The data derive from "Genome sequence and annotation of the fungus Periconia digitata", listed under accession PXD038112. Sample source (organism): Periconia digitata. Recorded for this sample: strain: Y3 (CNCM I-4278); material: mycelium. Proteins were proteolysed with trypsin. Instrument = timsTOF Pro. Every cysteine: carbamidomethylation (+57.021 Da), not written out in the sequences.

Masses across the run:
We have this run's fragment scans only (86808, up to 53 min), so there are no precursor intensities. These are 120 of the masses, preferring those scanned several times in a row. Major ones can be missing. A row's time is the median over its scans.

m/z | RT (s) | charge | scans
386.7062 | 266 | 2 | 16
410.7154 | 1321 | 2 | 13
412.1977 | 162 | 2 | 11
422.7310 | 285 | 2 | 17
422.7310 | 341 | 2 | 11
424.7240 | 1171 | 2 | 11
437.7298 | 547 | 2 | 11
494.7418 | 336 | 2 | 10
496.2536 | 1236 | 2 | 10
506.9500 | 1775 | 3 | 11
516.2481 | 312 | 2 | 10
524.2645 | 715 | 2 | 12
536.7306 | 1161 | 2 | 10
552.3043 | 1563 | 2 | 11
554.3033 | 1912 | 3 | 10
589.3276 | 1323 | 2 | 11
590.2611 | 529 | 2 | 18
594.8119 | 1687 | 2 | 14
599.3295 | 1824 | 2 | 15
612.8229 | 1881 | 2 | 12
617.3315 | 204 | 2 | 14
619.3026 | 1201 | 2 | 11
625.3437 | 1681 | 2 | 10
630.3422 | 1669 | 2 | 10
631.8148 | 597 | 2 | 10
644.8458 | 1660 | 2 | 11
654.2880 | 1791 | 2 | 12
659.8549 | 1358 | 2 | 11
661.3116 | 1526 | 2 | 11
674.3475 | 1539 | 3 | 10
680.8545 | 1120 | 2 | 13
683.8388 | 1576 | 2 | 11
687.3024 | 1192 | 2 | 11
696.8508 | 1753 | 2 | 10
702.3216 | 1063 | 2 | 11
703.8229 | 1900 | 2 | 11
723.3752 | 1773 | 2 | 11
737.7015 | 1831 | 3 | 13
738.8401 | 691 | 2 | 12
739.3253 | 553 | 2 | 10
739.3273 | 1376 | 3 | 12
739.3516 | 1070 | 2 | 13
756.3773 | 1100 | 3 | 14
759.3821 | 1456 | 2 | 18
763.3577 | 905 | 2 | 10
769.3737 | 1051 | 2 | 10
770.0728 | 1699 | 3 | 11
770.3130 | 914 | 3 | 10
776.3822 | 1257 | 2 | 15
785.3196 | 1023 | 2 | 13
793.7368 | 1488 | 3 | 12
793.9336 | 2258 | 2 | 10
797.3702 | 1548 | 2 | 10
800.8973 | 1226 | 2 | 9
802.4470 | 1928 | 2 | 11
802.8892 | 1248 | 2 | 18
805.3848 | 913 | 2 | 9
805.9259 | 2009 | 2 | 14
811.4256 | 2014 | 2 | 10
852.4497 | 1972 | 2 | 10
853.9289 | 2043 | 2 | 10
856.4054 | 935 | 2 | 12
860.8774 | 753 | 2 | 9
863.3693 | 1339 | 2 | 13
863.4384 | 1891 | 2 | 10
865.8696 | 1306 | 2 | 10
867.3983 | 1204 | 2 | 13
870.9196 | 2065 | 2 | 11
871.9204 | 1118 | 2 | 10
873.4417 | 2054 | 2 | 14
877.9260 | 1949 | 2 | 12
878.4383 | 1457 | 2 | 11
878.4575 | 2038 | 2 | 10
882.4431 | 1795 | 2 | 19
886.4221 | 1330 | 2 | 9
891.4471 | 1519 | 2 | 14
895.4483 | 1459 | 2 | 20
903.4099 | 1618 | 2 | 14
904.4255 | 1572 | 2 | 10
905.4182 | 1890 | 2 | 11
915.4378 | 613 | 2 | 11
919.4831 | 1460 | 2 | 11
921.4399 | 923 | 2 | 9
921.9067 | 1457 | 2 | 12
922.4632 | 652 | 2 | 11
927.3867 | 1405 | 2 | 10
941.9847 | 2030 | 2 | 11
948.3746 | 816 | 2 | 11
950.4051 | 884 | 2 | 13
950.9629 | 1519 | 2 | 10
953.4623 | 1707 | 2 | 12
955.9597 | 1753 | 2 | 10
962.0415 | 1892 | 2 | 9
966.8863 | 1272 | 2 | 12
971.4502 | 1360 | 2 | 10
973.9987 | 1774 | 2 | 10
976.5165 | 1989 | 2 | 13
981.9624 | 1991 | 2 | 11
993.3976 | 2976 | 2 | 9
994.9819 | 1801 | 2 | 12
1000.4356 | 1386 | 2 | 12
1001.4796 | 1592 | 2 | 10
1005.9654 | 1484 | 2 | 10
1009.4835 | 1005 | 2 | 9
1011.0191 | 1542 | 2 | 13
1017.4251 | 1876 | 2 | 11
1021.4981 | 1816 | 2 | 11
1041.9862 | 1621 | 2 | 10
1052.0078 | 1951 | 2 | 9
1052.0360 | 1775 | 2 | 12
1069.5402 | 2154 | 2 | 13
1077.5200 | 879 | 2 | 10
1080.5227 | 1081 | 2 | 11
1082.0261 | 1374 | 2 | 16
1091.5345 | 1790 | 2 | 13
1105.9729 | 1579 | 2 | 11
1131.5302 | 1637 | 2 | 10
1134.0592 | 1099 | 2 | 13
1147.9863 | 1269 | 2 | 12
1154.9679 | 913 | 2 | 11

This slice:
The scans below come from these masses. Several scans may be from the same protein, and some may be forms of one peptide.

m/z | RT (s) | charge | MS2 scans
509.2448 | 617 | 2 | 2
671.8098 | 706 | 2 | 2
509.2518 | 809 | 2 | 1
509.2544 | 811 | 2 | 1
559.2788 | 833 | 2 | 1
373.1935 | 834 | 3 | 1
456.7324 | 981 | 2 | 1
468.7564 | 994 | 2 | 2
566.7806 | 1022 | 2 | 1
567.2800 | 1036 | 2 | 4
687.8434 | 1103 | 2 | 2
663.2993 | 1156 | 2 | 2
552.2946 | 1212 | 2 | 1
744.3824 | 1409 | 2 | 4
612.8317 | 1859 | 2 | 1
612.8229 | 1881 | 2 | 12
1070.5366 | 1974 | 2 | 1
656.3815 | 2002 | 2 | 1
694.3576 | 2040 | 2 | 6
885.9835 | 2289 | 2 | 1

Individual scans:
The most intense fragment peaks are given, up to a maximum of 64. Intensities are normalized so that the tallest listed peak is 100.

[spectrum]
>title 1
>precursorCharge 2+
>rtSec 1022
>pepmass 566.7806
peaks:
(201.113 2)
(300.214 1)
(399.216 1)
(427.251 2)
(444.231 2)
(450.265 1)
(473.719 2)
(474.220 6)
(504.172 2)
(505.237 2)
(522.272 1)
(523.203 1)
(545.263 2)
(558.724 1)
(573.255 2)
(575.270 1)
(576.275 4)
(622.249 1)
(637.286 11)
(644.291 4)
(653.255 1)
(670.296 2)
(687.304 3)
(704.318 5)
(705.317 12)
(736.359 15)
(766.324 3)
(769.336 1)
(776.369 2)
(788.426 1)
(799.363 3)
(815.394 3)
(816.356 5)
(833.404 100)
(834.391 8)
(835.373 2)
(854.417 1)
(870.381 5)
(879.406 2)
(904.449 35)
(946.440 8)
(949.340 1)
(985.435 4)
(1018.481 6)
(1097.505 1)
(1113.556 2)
Sequence: EVAPVDNFNK
ID confidence: 0.99
Source protein: NADP-dependent oxidoreductase domain-containing protein (PDIGIT_LOCUS3371, A0A9W4U8X3)
Assignments:
505.237	y4-NH3
522.272	y4
637.286	y5
687.304	int. PVDNFN
736.359	y6
815.394	y7-H2O
833.404	y7
854.417	b8-H2O
904.449	y8

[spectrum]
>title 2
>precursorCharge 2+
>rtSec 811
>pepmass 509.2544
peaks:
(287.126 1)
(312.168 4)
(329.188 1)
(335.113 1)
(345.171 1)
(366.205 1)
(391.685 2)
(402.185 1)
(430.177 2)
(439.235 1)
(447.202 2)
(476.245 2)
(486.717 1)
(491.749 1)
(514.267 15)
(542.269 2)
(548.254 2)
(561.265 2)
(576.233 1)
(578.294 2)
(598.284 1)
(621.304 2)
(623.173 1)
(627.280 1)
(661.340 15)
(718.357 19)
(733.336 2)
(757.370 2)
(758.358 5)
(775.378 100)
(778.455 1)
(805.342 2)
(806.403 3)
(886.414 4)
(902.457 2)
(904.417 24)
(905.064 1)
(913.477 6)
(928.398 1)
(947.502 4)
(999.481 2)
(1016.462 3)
Sequence: LEGGFGQPGR
ID confidence: 0.99
Source protein: NADP-dependent oxidoreductase domain-containing protein (PDIGIT_LOCUS3371, A0A9W4U8X3)
Assignments:
312.168	y3-NH3
329.188	y3
439.235	y4-H2O
514.267	y5
561.265	b6
661.340	y6
718.357	y7
758.358	y8-NH3
775.378	y8
886.414	y9-H2O
904.417	y9

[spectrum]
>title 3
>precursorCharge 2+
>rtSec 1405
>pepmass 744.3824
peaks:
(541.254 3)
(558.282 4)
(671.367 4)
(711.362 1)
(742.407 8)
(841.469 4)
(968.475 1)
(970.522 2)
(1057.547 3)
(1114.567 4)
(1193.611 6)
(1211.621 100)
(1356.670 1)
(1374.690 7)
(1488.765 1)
Sequence: LYPGSEVAIGEQPK
ID confidence: 0.99
Source protein: NADP-dependent oxidoreductase domain-containing protein (PDIGIT_LOCUS3371, A0A9W4U8X3)
Assignments:
541.254	y5-NH3
558.282	y5
671.367	y6
742.407	y7
841.469	y8
970.522	y9
1057.547	y10
1114.567	y11
1193.611	y12-H2O
1211.621	y12
1356.670	y13-H2O
1374.690	y13

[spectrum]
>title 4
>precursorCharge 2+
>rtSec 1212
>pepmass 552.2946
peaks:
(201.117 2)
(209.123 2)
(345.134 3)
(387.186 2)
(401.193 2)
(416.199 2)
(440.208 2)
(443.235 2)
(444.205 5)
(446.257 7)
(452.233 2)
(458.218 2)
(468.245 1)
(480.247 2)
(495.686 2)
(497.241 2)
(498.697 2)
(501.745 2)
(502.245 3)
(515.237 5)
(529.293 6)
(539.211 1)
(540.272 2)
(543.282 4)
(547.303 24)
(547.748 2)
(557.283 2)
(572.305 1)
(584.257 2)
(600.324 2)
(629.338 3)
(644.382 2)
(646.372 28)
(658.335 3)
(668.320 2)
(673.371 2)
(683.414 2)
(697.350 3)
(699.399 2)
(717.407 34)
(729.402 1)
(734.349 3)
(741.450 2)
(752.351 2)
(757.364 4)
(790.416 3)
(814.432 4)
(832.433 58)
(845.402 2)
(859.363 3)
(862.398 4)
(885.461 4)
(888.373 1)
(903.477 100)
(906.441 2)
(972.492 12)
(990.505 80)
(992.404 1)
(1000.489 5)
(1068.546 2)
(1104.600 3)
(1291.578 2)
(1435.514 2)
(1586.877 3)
Sequence: LSADAVTGIEK
ID confidence: 0.99
Source protein: NADP-dependent oxidoreductase domain-containing protein (PDIGIT_LOCUS3371, A0A9W4U8X3)
Assignments:
387.186	b4
440.208	b5-H2O
443.235	y9-H2O^2
446.257	y4
458.218	b5
529.293	y5-H2O
547.303	y5
557.283	b6
629.338	y6-NH3
646.372	y6
658.335	b7
697.350	b8-H2O
699.399	y7-H2O
717.407	y7
832.433	y8
885.461	y9-H2O
903.477	y9
972.492	y10-H2O
990.505	y10

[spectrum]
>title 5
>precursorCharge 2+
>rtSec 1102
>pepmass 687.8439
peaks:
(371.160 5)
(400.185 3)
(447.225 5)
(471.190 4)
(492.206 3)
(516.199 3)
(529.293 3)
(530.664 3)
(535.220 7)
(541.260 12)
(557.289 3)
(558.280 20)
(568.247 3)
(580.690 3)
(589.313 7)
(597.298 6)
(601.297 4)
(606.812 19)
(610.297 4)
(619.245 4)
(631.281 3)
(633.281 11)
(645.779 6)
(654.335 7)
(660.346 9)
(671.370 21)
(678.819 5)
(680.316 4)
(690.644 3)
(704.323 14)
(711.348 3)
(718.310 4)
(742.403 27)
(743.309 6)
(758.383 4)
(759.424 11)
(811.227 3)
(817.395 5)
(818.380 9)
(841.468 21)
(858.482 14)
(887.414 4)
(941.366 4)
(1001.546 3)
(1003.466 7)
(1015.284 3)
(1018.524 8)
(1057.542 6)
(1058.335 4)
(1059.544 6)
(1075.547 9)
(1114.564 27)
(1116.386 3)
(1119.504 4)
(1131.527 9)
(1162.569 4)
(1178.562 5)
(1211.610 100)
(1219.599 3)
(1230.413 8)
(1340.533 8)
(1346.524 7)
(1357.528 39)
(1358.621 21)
Against scan 3, the neutral mass is about 113.08 Da lighter. The peaks in common include that scan's y5, y6, y7, y8, y10, y11 and y12.
Sequence: YPGSEVAIGEQPK
ID confidence: 0.99
Source protein: NADP-dependent oxidoreductase domain-containing protein (PDIGIT_LOCUS3371, A0A9W4U8X3)
Assignments:
516.199	b5-H2O
541.260	y5-NH3
558.280	y5
597.298	y12-H2O^2
633.281	b6
654.335	y6-NH3
671.370	y6
704.323	b7
742.403	y7
817.395	b8
841.468	y8
1003.466	b10
1057.542	y10
1114.564	y11
1131.527	b11
1211.610	y12

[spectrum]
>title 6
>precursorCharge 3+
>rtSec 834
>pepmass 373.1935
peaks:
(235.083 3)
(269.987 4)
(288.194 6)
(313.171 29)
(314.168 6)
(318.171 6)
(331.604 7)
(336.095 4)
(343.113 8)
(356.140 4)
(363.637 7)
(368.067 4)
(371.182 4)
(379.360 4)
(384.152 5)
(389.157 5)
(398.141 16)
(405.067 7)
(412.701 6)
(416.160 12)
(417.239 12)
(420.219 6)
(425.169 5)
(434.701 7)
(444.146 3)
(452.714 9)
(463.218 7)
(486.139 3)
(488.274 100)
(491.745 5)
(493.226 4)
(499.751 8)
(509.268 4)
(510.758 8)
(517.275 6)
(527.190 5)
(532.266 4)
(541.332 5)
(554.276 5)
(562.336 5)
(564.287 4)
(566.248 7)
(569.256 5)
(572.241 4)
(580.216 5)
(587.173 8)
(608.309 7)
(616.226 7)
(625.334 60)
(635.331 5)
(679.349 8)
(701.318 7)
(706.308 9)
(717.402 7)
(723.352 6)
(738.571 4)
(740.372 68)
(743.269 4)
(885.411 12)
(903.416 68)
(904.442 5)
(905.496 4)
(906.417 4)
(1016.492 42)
Sequence: TLYDHAELR
ID confidence: 0.99
Source protein: NADP-dependent oxidoreductase domain-containing protein (PDIGIT_LOCUS3371, A0A9W4U8X3)
Assignments:
288.194	y2
313.171	y5^2
314.168	int. AEL
417.239	y3
463.218	b8-H2O^2
488.274	y4
493.226	b4
499.751	y8-H2O^2
608.309	y5-NH3
625.334	y5
701.318	b6
723.352	y6-NH3
740.372	y6
885.411	y7-H2O
903.416	y7
1016.492	y8

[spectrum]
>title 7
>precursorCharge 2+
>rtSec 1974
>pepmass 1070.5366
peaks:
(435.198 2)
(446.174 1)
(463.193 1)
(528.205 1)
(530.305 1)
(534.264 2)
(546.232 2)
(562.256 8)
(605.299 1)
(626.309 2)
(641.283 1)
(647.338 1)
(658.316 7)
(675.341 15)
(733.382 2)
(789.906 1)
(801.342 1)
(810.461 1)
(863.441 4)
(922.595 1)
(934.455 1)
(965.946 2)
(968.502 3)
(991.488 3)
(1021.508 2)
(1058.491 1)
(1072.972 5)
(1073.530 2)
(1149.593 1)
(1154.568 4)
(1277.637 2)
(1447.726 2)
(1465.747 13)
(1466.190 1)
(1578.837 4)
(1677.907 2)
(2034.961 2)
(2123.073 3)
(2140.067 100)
Sequence: ANNYVLPTIYQGNYSPVAR
ID confidence: 0.90
Source protein: NADP-dependent oxidoreductase domain-containing protein (PDIGIT_LOCUS3371, A0A9W4U8X3)
Assignments:
435.198	a4
446.174	b4-NH3
463.193	b4
534.264	a5
562.256	b5
658.316	b6-NH3
675.341	b6
733.382	y13^2
789.906	y14^2
863.441	y8
968.502	b9-H2O
991.488	y9
1149.593	b10
1154.568	y10
1277.637	b11
1447.726	y13-H2O
1465.747	y13
1578.837	y14
1677.907	y15
2140.067	precursor

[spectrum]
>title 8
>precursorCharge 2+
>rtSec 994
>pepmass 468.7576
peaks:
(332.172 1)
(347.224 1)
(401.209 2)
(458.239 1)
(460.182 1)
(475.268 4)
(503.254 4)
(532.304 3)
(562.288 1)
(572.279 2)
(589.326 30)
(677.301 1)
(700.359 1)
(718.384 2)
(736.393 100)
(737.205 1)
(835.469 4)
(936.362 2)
Sequence: TVFGGAGISK
ID confidence: 0.99
Source protein: NADP-dependent oxidoreductase domain-containing protein (PDIGIT_LOCUS3371, A0A9W4U8X3)
Assignments:
347.224	y3
532.304	y6
572.279	b7-H2O
589.326	y7
718.384	y8-H2O
736.393	y8

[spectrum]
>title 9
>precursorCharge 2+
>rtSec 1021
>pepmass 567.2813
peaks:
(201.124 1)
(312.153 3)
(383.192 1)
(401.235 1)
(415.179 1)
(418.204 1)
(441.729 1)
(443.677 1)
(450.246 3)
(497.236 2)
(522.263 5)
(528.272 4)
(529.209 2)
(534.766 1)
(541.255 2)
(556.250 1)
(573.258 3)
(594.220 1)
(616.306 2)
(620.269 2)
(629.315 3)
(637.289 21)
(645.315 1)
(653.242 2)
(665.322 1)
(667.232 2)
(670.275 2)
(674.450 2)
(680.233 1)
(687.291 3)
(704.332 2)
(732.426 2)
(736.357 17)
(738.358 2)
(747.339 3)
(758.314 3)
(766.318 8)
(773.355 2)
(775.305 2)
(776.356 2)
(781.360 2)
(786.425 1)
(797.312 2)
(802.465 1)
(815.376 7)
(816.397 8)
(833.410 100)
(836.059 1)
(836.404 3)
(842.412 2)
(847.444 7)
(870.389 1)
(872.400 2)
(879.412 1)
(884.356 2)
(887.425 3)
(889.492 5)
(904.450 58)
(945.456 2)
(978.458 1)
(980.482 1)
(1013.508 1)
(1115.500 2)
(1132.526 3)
Sequence: EVAPVDNFNK with an M+1 precursor
ID confidence: 0.99
Source protein: NADP-dependent oxidoreductase domain-containing protein (PDIGIT_LOCUS3371, A0A9W4U8X3)
Assignments:
201.124	a2
312.153	int. PVD
383.192	int. APVD
522.263	y4
573.258	int. PVDNF
620.269	y5-NH3
637.289	y5
736.357	y6
833.410	y7
872.400	b8
887.425	y8-NH3
904.450	y8

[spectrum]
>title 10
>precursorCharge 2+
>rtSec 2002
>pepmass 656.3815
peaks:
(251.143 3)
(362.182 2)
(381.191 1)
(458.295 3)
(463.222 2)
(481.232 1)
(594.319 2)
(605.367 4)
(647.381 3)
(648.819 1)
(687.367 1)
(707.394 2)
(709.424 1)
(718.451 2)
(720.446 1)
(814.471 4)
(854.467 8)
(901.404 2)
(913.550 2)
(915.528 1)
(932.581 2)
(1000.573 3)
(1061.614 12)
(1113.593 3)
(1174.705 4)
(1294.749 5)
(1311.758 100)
Sequence: HLETLLFPTLK
ID confidence: 0.99
Source protein: NADP-dependent oxidoreductase domain-containing protein (PDIGIT_LOCUS3371, A0A9W4U8X3)
Assignments:
362.182	b3-H2O
458.295	y4
463.222	b4-H2O
481.232	b4
594.319	b5
605.367	y5
647.381	precursor-H2O^2
707.394	b6
718.451	y6
854.467	b7
932.581	y8
1061.614	y9
1174.705	y10
1311.758	precursor

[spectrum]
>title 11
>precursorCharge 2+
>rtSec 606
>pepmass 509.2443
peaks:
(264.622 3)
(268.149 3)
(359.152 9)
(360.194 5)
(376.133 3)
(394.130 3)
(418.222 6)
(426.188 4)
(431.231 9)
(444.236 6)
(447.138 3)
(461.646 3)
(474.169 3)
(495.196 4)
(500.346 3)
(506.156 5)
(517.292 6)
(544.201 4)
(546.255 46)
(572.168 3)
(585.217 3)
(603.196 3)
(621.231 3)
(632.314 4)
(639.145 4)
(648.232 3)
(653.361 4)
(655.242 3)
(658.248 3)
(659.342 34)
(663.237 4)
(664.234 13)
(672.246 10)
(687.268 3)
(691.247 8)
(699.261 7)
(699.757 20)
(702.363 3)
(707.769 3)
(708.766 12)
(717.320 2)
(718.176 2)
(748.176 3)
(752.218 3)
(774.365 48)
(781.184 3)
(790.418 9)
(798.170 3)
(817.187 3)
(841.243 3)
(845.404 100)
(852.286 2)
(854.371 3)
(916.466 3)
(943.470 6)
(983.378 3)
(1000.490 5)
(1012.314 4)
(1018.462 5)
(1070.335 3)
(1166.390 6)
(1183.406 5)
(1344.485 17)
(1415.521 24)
Sequence: TAADIDAGAGR
ID confidence: 0.99
Source protein: NADP-dependent oxidoreductase domain-containing protein (PDIGIT_LOCUS3371, A0A9W4U8X3)
Assignments:
264.622	y6-H2O^2
359.152	b4
360.194	y4
431.231	y5
546.255	y6
659.342	y7
774.365	y8
845.404	y9

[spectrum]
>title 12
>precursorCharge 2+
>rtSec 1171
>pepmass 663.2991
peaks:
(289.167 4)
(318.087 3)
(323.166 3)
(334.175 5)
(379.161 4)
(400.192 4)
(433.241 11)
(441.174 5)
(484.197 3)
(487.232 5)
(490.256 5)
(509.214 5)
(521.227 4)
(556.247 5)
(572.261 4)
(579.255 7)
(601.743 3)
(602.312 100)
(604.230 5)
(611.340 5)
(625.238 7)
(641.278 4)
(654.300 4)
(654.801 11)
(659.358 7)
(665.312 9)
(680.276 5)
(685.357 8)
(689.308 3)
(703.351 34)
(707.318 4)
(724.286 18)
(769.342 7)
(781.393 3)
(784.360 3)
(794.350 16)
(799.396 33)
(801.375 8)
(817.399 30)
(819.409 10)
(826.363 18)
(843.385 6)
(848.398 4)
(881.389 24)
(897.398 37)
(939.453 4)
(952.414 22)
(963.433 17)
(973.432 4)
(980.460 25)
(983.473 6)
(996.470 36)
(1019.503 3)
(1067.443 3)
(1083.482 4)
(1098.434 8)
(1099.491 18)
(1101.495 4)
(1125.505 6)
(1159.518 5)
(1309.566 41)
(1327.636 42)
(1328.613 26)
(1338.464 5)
Sequence: (pyro)-QAYYNTPESAAK
ID confidence: 0.90
Source protein: NADP-dependent oxidoreductase domain-containing protein (PDIGIT_LOCUS3371, A0A9W4U8X3)
Assignments:
400.192	y8-H2O^2
441.174	int. YYN
572.261	y10^2
602.312	y6
654.300	precursor-H2O^2
685.357	y7-H2O
703.351	y7
724.286	b6
799.396	y8-H2O
817.399	y8
963.433	y9-NH3
980.460	y9
1125.505	y10-H2O
Apparently also in the isolation window: DLFASSQTSEDK (2+), giving y5 579.255, y6 707.318, y7 794.350, y9 952.414

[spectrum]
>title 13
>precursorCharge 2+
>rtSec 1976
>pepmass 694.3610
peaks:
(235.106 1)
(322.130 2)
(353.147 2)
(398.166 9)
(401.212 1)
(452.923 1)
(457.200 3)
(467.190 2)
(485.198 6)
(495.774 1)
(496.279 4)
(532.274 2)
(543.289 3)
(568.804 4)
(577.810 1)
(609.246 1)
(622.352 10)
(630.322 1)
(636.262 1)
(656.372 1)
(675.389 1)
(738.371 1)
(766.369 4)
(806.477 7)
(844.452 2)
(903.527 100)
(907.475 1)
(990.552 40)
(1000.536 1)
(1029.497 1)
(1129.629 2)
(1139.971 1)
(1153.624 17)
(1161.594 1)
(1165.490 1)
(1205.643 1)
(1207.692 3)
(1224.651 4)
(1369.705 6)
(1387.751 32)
Sequence: YAYSPLAGGFLTK
ID confidence: 0.99
Source protein: NADP-dependent oxidoreductase domain-containing protein (PDIGIT_LOCUS3371, A0A9W4U8X3)
Assignments:
235.106	b2
398.166	b3
467.190	b4-H2O
485.198	b4
495.774	y10^2
543.289	int. PLAGGF
568.804	y11-NH3^2
622.352	y6
738.371	a7
766.369	b7
806.477	y8
903.527	y9
990.552	y10
1153.624	y11
1224.651	y12

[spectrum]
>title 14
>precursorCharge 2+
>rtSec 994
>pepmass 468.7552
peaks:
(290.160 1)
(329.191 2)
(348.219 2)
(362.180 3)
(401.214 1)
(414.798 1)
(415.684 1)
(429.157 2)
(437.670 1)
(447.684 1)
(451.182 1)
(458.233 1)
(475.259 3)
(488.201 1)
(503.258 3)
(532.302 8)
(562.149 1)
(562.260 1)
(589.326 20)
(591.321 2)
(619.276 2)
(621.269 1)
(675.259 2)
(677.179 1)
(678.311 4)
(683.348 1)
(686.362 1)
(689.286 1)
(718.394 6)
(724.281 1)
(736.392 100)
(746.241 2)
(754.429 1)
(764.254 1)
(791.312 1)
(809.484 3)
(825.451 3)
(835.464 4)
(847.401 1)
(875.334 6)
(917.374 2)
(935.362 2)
The same precursor as scan 8 and at about the same time. The peaks in common include scan 8's y6, y7 and y8.
Sequence: TVFGGAGISK
ID confidence: 0.90
Source protein: NADP-dependent oxidoreductase domain-containing protein (PDIGIT_LOCUS3371, A0A9W4U8X3)
Assignments:
532.302	y6
589.326	y7
718.394	y8-H2O
736.392	y8
835.464	y9

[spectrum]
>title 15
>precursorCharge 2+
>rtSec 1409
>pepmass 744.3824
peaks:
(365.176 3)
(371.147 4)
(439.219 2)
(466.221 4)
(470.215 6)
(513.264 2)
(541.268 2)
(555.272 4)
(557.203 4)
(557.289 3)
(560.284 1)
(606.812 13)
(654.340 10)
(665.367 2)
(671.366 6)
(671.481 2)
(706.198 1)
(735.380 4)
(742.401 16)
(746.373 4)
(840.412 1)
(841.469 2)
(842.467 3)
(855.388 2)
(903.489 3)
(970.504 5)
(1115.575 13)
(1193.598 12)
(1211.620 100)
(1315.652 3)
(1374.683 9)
Same precursor as scan 3 and at about the same time. Recurring here: that scan's y6, y7, y8, y9, y12 and y13.
Sequence: LYPGSEVAIGEQPK
ID confidence: 0.90
Source protein: NADP-dependent oxidoreductase domain-containing protein (PDIGIT_LOCUS3371, A0A9W4U8X3)
Assignments:
541.268	y5-NH3
654.340	y6-NH3
671.366	y6
735.380	precursor-H2O^2
742.401	y7
746.373	b7
841.469	y8
970.504	y9
1193.598	y12-H2O
1211.620	y12
1374.683	y13

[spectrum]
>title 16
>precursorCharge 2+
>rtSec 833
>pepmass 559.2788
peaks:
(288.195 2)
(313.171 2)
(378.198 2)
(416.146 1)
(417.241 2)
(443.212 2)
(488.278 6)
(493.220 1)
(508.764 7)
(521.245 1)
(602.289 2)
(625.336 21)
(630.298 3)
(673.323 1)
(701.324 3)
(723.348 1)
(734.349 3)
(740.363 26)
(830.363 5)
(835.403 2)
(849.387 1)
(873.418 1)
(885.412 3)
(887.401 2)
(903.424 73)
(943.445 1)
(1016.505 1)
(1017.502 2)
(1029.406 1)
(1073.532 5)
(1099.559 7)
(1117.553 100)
Same neutral mass as scan 6, at another charge and at about the same time. The peaks in common include scan 6's b6, y3, y4, y5, y5^2, y6, y7 and y8.
Sequence: TLYDHAELR
ID confidence: 0.99
Source protein: NADP-dependent oxidoreductase domain-containing protein (PDIGIT_LOCUS3371, A0A9W4U8X3)
Assignments:
313.171	y5^2
378.198	b3
417.241	y3
443.212	y7-H2O^2
488.278	y4
493.220	b4
508.764	y8^2
625.336	y5
673.323	a6
701.324	b6
740.363	y6
830.363	b7
885.412	y7-H2O
903.424	y7
943.445	b8
1016.505	y8
1117.553	precursor

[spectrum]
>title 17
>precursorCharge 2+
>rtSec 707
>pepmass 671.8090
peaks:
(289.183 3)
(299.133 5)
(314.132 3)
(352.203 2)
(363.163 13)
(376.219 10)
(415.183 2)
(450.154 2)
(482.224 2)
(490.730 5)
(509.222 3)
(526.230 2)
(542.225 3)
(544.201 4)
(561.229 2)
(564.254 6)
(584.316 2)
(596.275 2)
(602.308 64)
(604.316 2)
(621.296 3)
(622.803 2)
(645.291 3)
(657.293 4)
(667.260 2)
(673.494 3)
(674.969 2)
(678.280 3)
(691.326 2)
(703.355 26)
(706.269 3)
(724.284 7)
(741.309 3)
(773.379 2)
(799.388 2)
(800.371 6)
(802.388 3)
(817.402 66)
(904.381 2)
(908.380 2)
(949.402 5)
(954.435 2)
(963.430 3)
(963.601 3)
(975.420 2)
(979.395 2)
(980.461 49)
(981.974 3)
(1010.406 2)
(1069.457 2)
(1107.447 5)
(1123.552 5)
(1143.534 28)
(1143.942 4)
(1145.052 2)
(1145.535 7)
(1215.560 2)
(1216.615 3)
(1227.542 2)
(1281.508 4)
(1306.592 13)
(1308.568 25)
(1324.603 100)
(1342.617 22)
Relative to scan 12, this peptide measures about 17.02 Da heavier. Shared peaks include that scan's y6, y7, y8 and y9. Shifted by that mass: scan 12's b6 to 741.309.
Sequence: QAYYNTPESAAK
ID confidence: 0.99
Source protein: NADP-dependent oxidoreductase domain-containing protein (PDIGIT_LOCUS3371, A0A9W4U8X3)
Assignments:
289.183	y3
314.132	int. PES
363.163	b3
376.219	y4
482.224	y9-NH3^2
490.730	y9^2
526.230	b4
602.308	y6
703.355	y7
724.284	b6-NH3
741.309	b6
799.388	y8-H2O
800.371	y8-NH3
817.402	y8
949.402	b8-H2O
963.430	y9-NH3
980.461	y9
1107.447	b10-H2O
1143.534	y10
1342.617	precursor

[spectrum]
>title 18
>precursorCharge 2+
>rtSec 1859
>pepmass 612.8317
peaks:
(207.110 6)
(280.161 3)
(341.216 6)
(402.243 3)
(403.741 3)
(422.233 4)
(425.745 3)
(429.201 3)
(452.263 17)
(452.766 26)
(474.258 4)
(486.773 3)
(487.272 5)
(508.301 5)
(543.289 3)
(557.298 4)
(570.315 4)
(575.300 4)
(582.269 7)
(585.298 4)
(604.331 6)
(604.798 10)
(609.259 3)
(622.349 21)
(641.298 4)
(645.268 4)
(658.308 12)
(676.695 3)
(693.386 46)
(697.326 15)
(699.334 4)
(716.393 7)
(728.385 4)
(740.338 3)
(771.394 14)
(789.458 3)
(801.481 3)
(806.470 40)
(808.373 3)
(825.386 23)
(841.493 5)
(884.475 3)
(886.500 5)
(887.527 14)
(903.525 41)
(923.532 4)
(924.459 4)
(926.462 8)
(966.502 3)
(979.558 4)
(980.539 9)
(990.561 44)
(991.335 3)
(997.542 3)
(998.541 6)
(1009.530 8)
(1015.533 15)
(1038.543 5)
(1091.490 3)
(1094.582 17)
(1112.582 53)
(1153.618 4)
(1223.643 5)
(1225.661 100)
Against scan 13, the neutral mass is about 163.06 Da lighter. The peaks in common include scan 13's y6, y8, y9, y10 and y11.
Sequence: AYSPLAGGFLTK
ID confidence: 0.99
Source protein: NADP-dependent oxidoreductase domain-containing protein (PDIGIT_LOCUS3371, A0A9W4U8X3)
Assignments:
207.110	a2
403.741	y8^2
452.263	y9^2
486.773	y10-H2O^2
487.272	y10-NH3^2
508.301	y4
543.289	int. PLAGGF
585.298	b6-H2O
604.331	y6-H2O
622.349	y6
693.386	y7
699.334	b8-H2O
789.458	y8-NH3
806.470	y8
886.500	y9-NH3
903.525	y9
990.561	y10
1153.618	y11

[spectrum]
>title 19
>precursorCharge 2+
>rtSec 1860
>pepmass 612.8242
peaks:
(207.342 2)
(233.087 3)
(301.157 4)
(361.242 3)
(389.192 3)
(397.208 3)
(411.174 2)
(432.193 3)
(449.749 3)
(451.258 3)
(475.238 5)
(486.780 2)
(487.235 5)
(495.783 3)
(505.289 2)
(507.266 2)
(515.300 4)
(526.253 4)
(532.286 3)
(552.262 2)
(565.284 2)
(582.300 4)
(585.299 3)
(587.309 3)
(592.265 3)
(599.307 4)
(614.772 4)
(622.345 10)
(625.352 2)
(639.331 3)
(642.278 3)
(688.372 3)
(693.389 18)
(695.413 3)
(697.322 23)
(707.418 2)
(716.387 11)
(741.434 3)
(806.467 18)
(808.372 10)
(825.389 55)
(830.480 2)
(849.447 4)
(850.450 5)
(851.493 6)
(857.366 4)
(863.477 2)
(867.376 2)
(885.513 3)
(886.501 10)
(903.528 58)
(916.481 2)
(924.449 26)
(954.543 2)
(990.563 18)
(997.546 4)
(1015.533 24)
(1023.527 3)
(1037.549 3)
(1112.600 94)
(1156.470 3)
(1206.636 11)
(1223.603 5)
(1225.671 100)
The same precursor as scan 18 and at about the same time. Recurring here: that scan's y6, y7, y8, y9 and y10.
Sequence: AYSPLAGGFLTK
ID confidence: 0.99
Source protein: NADP-dependent oxidoreductase domain-containing protein (PDIGIT_LOCUS3371, A0A9W4U8X3)
Assignments:
361.242	y3
486.780	y10-H2O^2
495.783	y10^2
532.286	b5
585.299	b6-H2O
622.345	y6
693.389	y7
806.467	y8
885.513	y9-H2O
886.501	y9-NH3
903.528	y9
990.563	y10

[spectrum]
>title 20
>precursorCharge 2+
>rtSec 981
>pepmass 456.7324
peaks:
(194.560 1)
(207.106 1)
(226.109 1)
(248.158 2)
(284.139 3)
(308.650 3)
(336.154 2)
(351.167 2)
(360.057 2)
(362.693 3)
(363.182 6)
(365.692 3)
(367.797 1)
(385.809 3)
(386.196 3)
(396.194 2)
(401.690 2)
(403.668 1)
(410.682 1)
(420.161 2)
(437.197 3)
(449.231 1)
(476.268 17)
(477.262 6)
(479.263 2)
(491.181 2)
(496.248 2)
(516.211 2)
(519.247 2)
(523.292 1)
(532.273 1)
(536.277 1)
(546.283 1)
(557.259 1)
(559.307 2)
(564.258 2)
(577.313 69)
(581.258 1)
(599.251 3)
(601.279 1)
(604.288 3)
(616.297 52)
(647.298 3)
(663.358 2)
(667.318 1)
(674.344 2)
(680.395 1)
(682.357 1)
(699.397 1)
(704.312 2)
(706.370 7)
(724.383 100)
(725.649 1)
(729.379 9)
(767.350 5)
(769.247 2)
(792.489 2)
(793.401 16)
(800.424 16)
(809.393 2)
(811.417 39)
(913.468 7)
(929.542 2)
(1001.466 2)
Sequence: TSFTIDTK
ID confidence: 0.99
Source protein: NADP-dependent oxidoreductase domain-containing protein (PDIGIT_LOCUS3371, A0A9W4U8X3)
Assignments:
248.158	y2
336.154	b3
362.693	y6^2
363.182	y3
437.197	b4
476.268	y4
532.273	b5-H2O
559.307	y5-H2O
577.313	y5
647.298	b6-H2O
706.370	y6-H2O
724.383	y6
793.401	y7-H2O
811.417	y7

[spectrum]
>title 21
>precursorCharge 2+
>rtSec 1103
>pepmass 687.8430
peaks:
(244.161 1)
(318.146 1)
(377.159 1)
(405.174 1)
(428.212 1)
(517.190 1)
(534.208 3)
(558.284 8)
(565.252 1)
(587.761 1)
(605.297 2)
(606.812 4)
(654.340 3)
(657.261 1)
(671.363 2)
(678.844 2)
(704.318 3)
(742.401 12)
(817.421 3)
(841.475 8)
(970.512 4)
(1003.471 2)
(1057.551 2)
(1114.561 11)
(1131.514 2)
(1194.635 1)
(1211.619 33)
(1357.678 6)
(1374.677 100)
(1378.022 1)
Same precursor as scan 5 and at about the same time. The peaks in common include scan 5's b11, y5, y6, y7, y8, y10, y11 and y12.
Sequence: YPGSEVAIGEQPK
ID confidence: 0.99
Source protein: NADP-dependent oxidoreductase domain-containing protein (PDIGIT_LOCUS3371, A0A9W4U8X3)
Assignments:
244.161	y2
318.146	b3
405.174	b4
428.212	int. IGEQ
534.208	b5
558.284	y5
654.340	y6-NH3
671.363	y6
678.844	precursor-H2O^2
704.318	b7
742.401	y7
817.421	b8
841.475	y8
970.512	y9
1003.471	b10
1057.551	y10
1114.561	y11
1131.514	b11
1211.619	y12
1374.677	precursor

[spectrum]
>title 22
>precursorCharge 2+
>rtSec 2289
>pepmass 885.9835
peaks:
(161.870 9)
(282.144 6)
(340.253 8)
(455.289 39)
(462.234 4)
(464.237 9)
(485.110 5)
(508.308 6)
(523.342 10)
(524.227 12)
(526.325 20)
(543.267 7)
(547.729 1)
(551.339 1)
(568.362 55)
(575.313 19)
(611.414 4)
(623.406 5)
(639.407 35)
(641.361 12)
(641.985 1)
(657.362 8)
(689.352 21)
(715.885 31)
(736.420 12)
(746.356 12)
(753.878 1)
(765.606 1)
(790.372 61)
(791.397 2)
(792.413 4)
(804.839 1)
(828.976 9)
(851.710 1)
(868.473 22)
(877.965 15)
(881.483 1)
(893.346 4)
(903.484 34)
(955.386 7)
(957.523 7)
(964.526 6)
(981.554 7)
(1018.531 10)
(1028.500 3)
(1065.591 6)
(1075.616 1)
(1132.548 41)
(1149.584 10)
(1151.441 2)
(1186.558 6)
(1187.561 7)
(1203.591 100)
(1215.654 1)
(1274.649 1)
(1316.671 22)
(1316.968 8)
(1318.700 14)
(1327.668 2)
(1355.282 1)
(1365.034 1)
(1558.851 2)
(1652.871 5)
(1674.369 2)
Sequence: LDILLANDITNLDTAR
ID confidence: 0.99
Source protein: NADP-dependent oxidoreductase domain-containing protein (PDIGIT_LOCUS3371, A0A9W4U8X3)
Assignments:
455.289	b4
462.234	y4
568.362	b5
575.313	y5
611.414	a6
639.407	b6
689.352	y6
736.420	b7-NH3
868.473	b8
903.484	y8
964.526	b9-NH3
981.554	b9
1018.531	y9
1065.591	b10-NH3
1132.548	y10
1186.558	y11-NH3
1187.561	y11-NH3+i
1203.591	y11
1316.671	y12

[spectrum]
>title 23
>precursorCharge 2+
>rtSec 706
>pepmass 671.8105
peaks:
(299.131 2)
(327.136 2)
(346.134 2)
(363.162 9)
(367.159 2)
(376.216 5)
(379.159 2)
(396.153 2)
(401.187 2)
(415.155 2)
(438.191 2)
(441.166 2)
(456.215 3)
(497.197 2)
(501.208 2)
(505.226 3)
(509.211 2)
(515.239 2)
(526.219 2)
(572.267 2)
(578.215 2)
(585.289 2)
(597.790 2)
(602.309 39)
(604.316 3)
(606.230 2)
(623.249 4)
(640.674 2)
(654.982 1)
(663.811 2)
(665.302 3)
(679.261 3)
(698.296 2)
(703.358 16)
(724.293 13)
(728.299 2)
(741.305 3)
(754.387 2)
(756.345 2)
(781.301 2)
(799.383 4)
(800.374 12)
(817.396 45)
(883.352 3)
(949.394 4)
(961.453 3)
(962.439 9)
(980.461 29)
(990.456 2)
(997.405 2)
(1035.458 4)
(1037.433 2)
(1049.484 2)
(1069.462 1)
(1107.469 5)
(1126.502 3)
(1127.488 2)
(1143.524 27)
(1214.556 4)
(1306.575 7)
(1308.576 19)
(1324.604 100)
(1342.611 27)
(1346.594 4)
Same precursor as scan 17 and at about the same time. Shared peaks include scan 17's b4, b6, y4, y6, y7, y8, y9 and y10.
Sequence: QAYYNTPESAAK
ID confidence: 0.99
Source protein: NADP-dependent oxidoreductase domain-containing protein (PDIGIT_LOCUS3371, A0A9W4U8X3)
Assignments:
346.134	b3-NH3
363.162	b3
376.216	y4
379.159	int. YNT
526.219	b4
572.267	y10^2
585.289	y6-NH3
602.309	y6
623.249	b5-NH3
703.358	y7
724.293	b6-NH3
741.305	b6
799.383	y8-H2O
800.374	y8-NH3
817.396	y8
949.394	b8-H2O
962.439	y9-H2O
980.461	y9
1107.469	b10-H2O
1126.502	y10-NH3
1143.524	y10
1214.556	y11
1342.611	precursor

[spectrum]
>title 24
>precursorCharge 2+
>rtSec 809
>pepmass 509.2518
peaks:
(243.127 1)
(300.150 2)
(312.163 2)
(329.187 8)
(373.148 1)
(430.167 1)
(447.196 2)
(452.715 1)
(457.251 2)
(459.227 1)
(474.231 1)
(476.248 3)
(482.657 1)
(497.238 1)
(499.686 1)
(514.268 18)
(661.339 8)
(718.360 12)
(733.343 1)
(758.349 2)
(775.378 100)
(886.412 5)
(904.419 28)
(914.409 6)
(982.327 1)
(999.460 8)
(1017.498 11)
The same precursor as scan 2 and at about the same time. The peaks in common include scan 2's y3, y5, y6, y7, y8 and y9.
Sequence: LEGGFGQPGR
ID confidence: 0.99
Source protein: NADP-dependent oxidoreductase domain-containing protein (PDIGIT_LOCUS3371, A0A9W4U8X3)
Assignments:
300.150	b3
312.163	y3-NH3
329.187	y3
452.715	y9^2
457.251	y4
497.238	y5-NH3
514.268	y5
661.339	y6
718.360	y7
758.349	y8-NH3
775.378	y8
886.412	y9-H2O
904.419	y9
1017.498	precursor

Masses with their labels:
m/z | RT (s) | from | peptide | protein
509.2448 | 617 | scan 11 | TAADIDAGAGR | NADP-dependent oxidoreductase domain-containing protein (A0A9W4U8X3)
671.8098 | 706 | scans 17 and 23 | QAYYNTPESAAK | NADP-dependent oxidoreductase domain-containing protein (A0A9W4U8X3)
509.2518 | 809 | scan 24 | LEGGFGQPGR | NADP-dependent oxidoreductase domain-containing protein (A0A9W4U8X3)
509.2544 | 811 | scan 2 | LEGGFGQPGR | NADP-dependent oxidoreductase domain-containing protein (A0A9W4U8X3)
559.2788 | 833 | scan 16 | TLYDHAELR | NADP-dependent oxidoreductase domain-containing protein (A0A9W4U8X3)
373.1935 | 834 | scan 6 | TLYDHAELR | NADP-dependent oxidoreductase domain-containing protein (A0A9W4U8X3)
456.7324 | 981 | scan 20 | TSFTIDTK | NADP-dependent oxidoreductase domain-containing protein (A0A9W4U8X3)
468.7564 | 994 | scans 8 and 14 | TVFGGAGISK | NADP-dependent oxidoreductase domain-containing protein (A0A9W4U8X3)
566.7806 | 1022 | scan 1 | EVAPVDNFNK | NADP-dependent oxidoreductase domain-containing protein (A0A9W4U8X3)
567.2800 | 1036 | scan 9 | EVAPVDNFNK with an M+1 precursor | NADP-dependent oxidoreductase domain-containing protein (A0A9W4U8X3)
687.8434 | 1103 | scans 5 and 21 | YPGSEVAIGEQPK | NADP-dependent oxidoreductase domain-containing protein (A0A9W4U8X3)
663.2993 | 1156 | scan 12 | (pyro)-QAYYNTPESAAK | NADP-dependent oxidoreductase domain-containing protein (A0A9W4U8X3)
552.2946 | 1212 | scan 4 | LSADAVTGIEK | NADP-dependent oxidoreductase domain-containing protein (A0A9W4U8X3)
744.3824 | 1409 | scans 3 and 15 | LYPGSEVAIGEQPK | NADP-dependent oxidoreductase domain-containing protein (A0A9W4U8X3)
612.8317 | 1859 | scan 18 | AYSPLAGGFLTK | NADP-dependent oxidoreductase domain-containing protein (A0A9W4U8X3)
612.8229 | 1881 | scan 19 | AYSPLAGGFLTK | NADP-dependent oxidoreductase domain-containing protein (A0A9W4U8X3)
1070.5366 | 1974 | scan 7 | ANNYVLPTIYQGNYSPVAR | NADP-dependent oxidoreductase domain-containing protein (A0A9W4U8X3)
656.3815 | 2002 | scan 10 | HLETLLFPTLK | NADP-dependent oxidoreductase domain-containing protein (A0A9W4U8X3)
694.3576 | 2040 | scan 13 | YAYSPLAGGFLTK | NADP-dependent oxidoreductase domain-containing protein (A0A9W4U8X3)
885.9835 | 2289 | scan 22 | LDILLANDITNLDTAR | NADP-dependent oxidoreductase domain-containing protein (A0A9W4U8X3)

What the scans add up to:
- Scans 1, 2, 3, 4, 5, 6, 7, 8, 9, 10, 11, 12, 13, 14, 15, 16, 17, 18, 19, 20, 21, 22, 23 and 24: 15 peptides of NADP-dependent oxidoreductase domain-containing protein (PDIGIT_LOCUS3371, A0A9W4U8X3). These scans cover residues 4-25, 27-56, 58-75, 149-178, 185-208, 220-228, 289-299 and 306-315 of its 325 residues.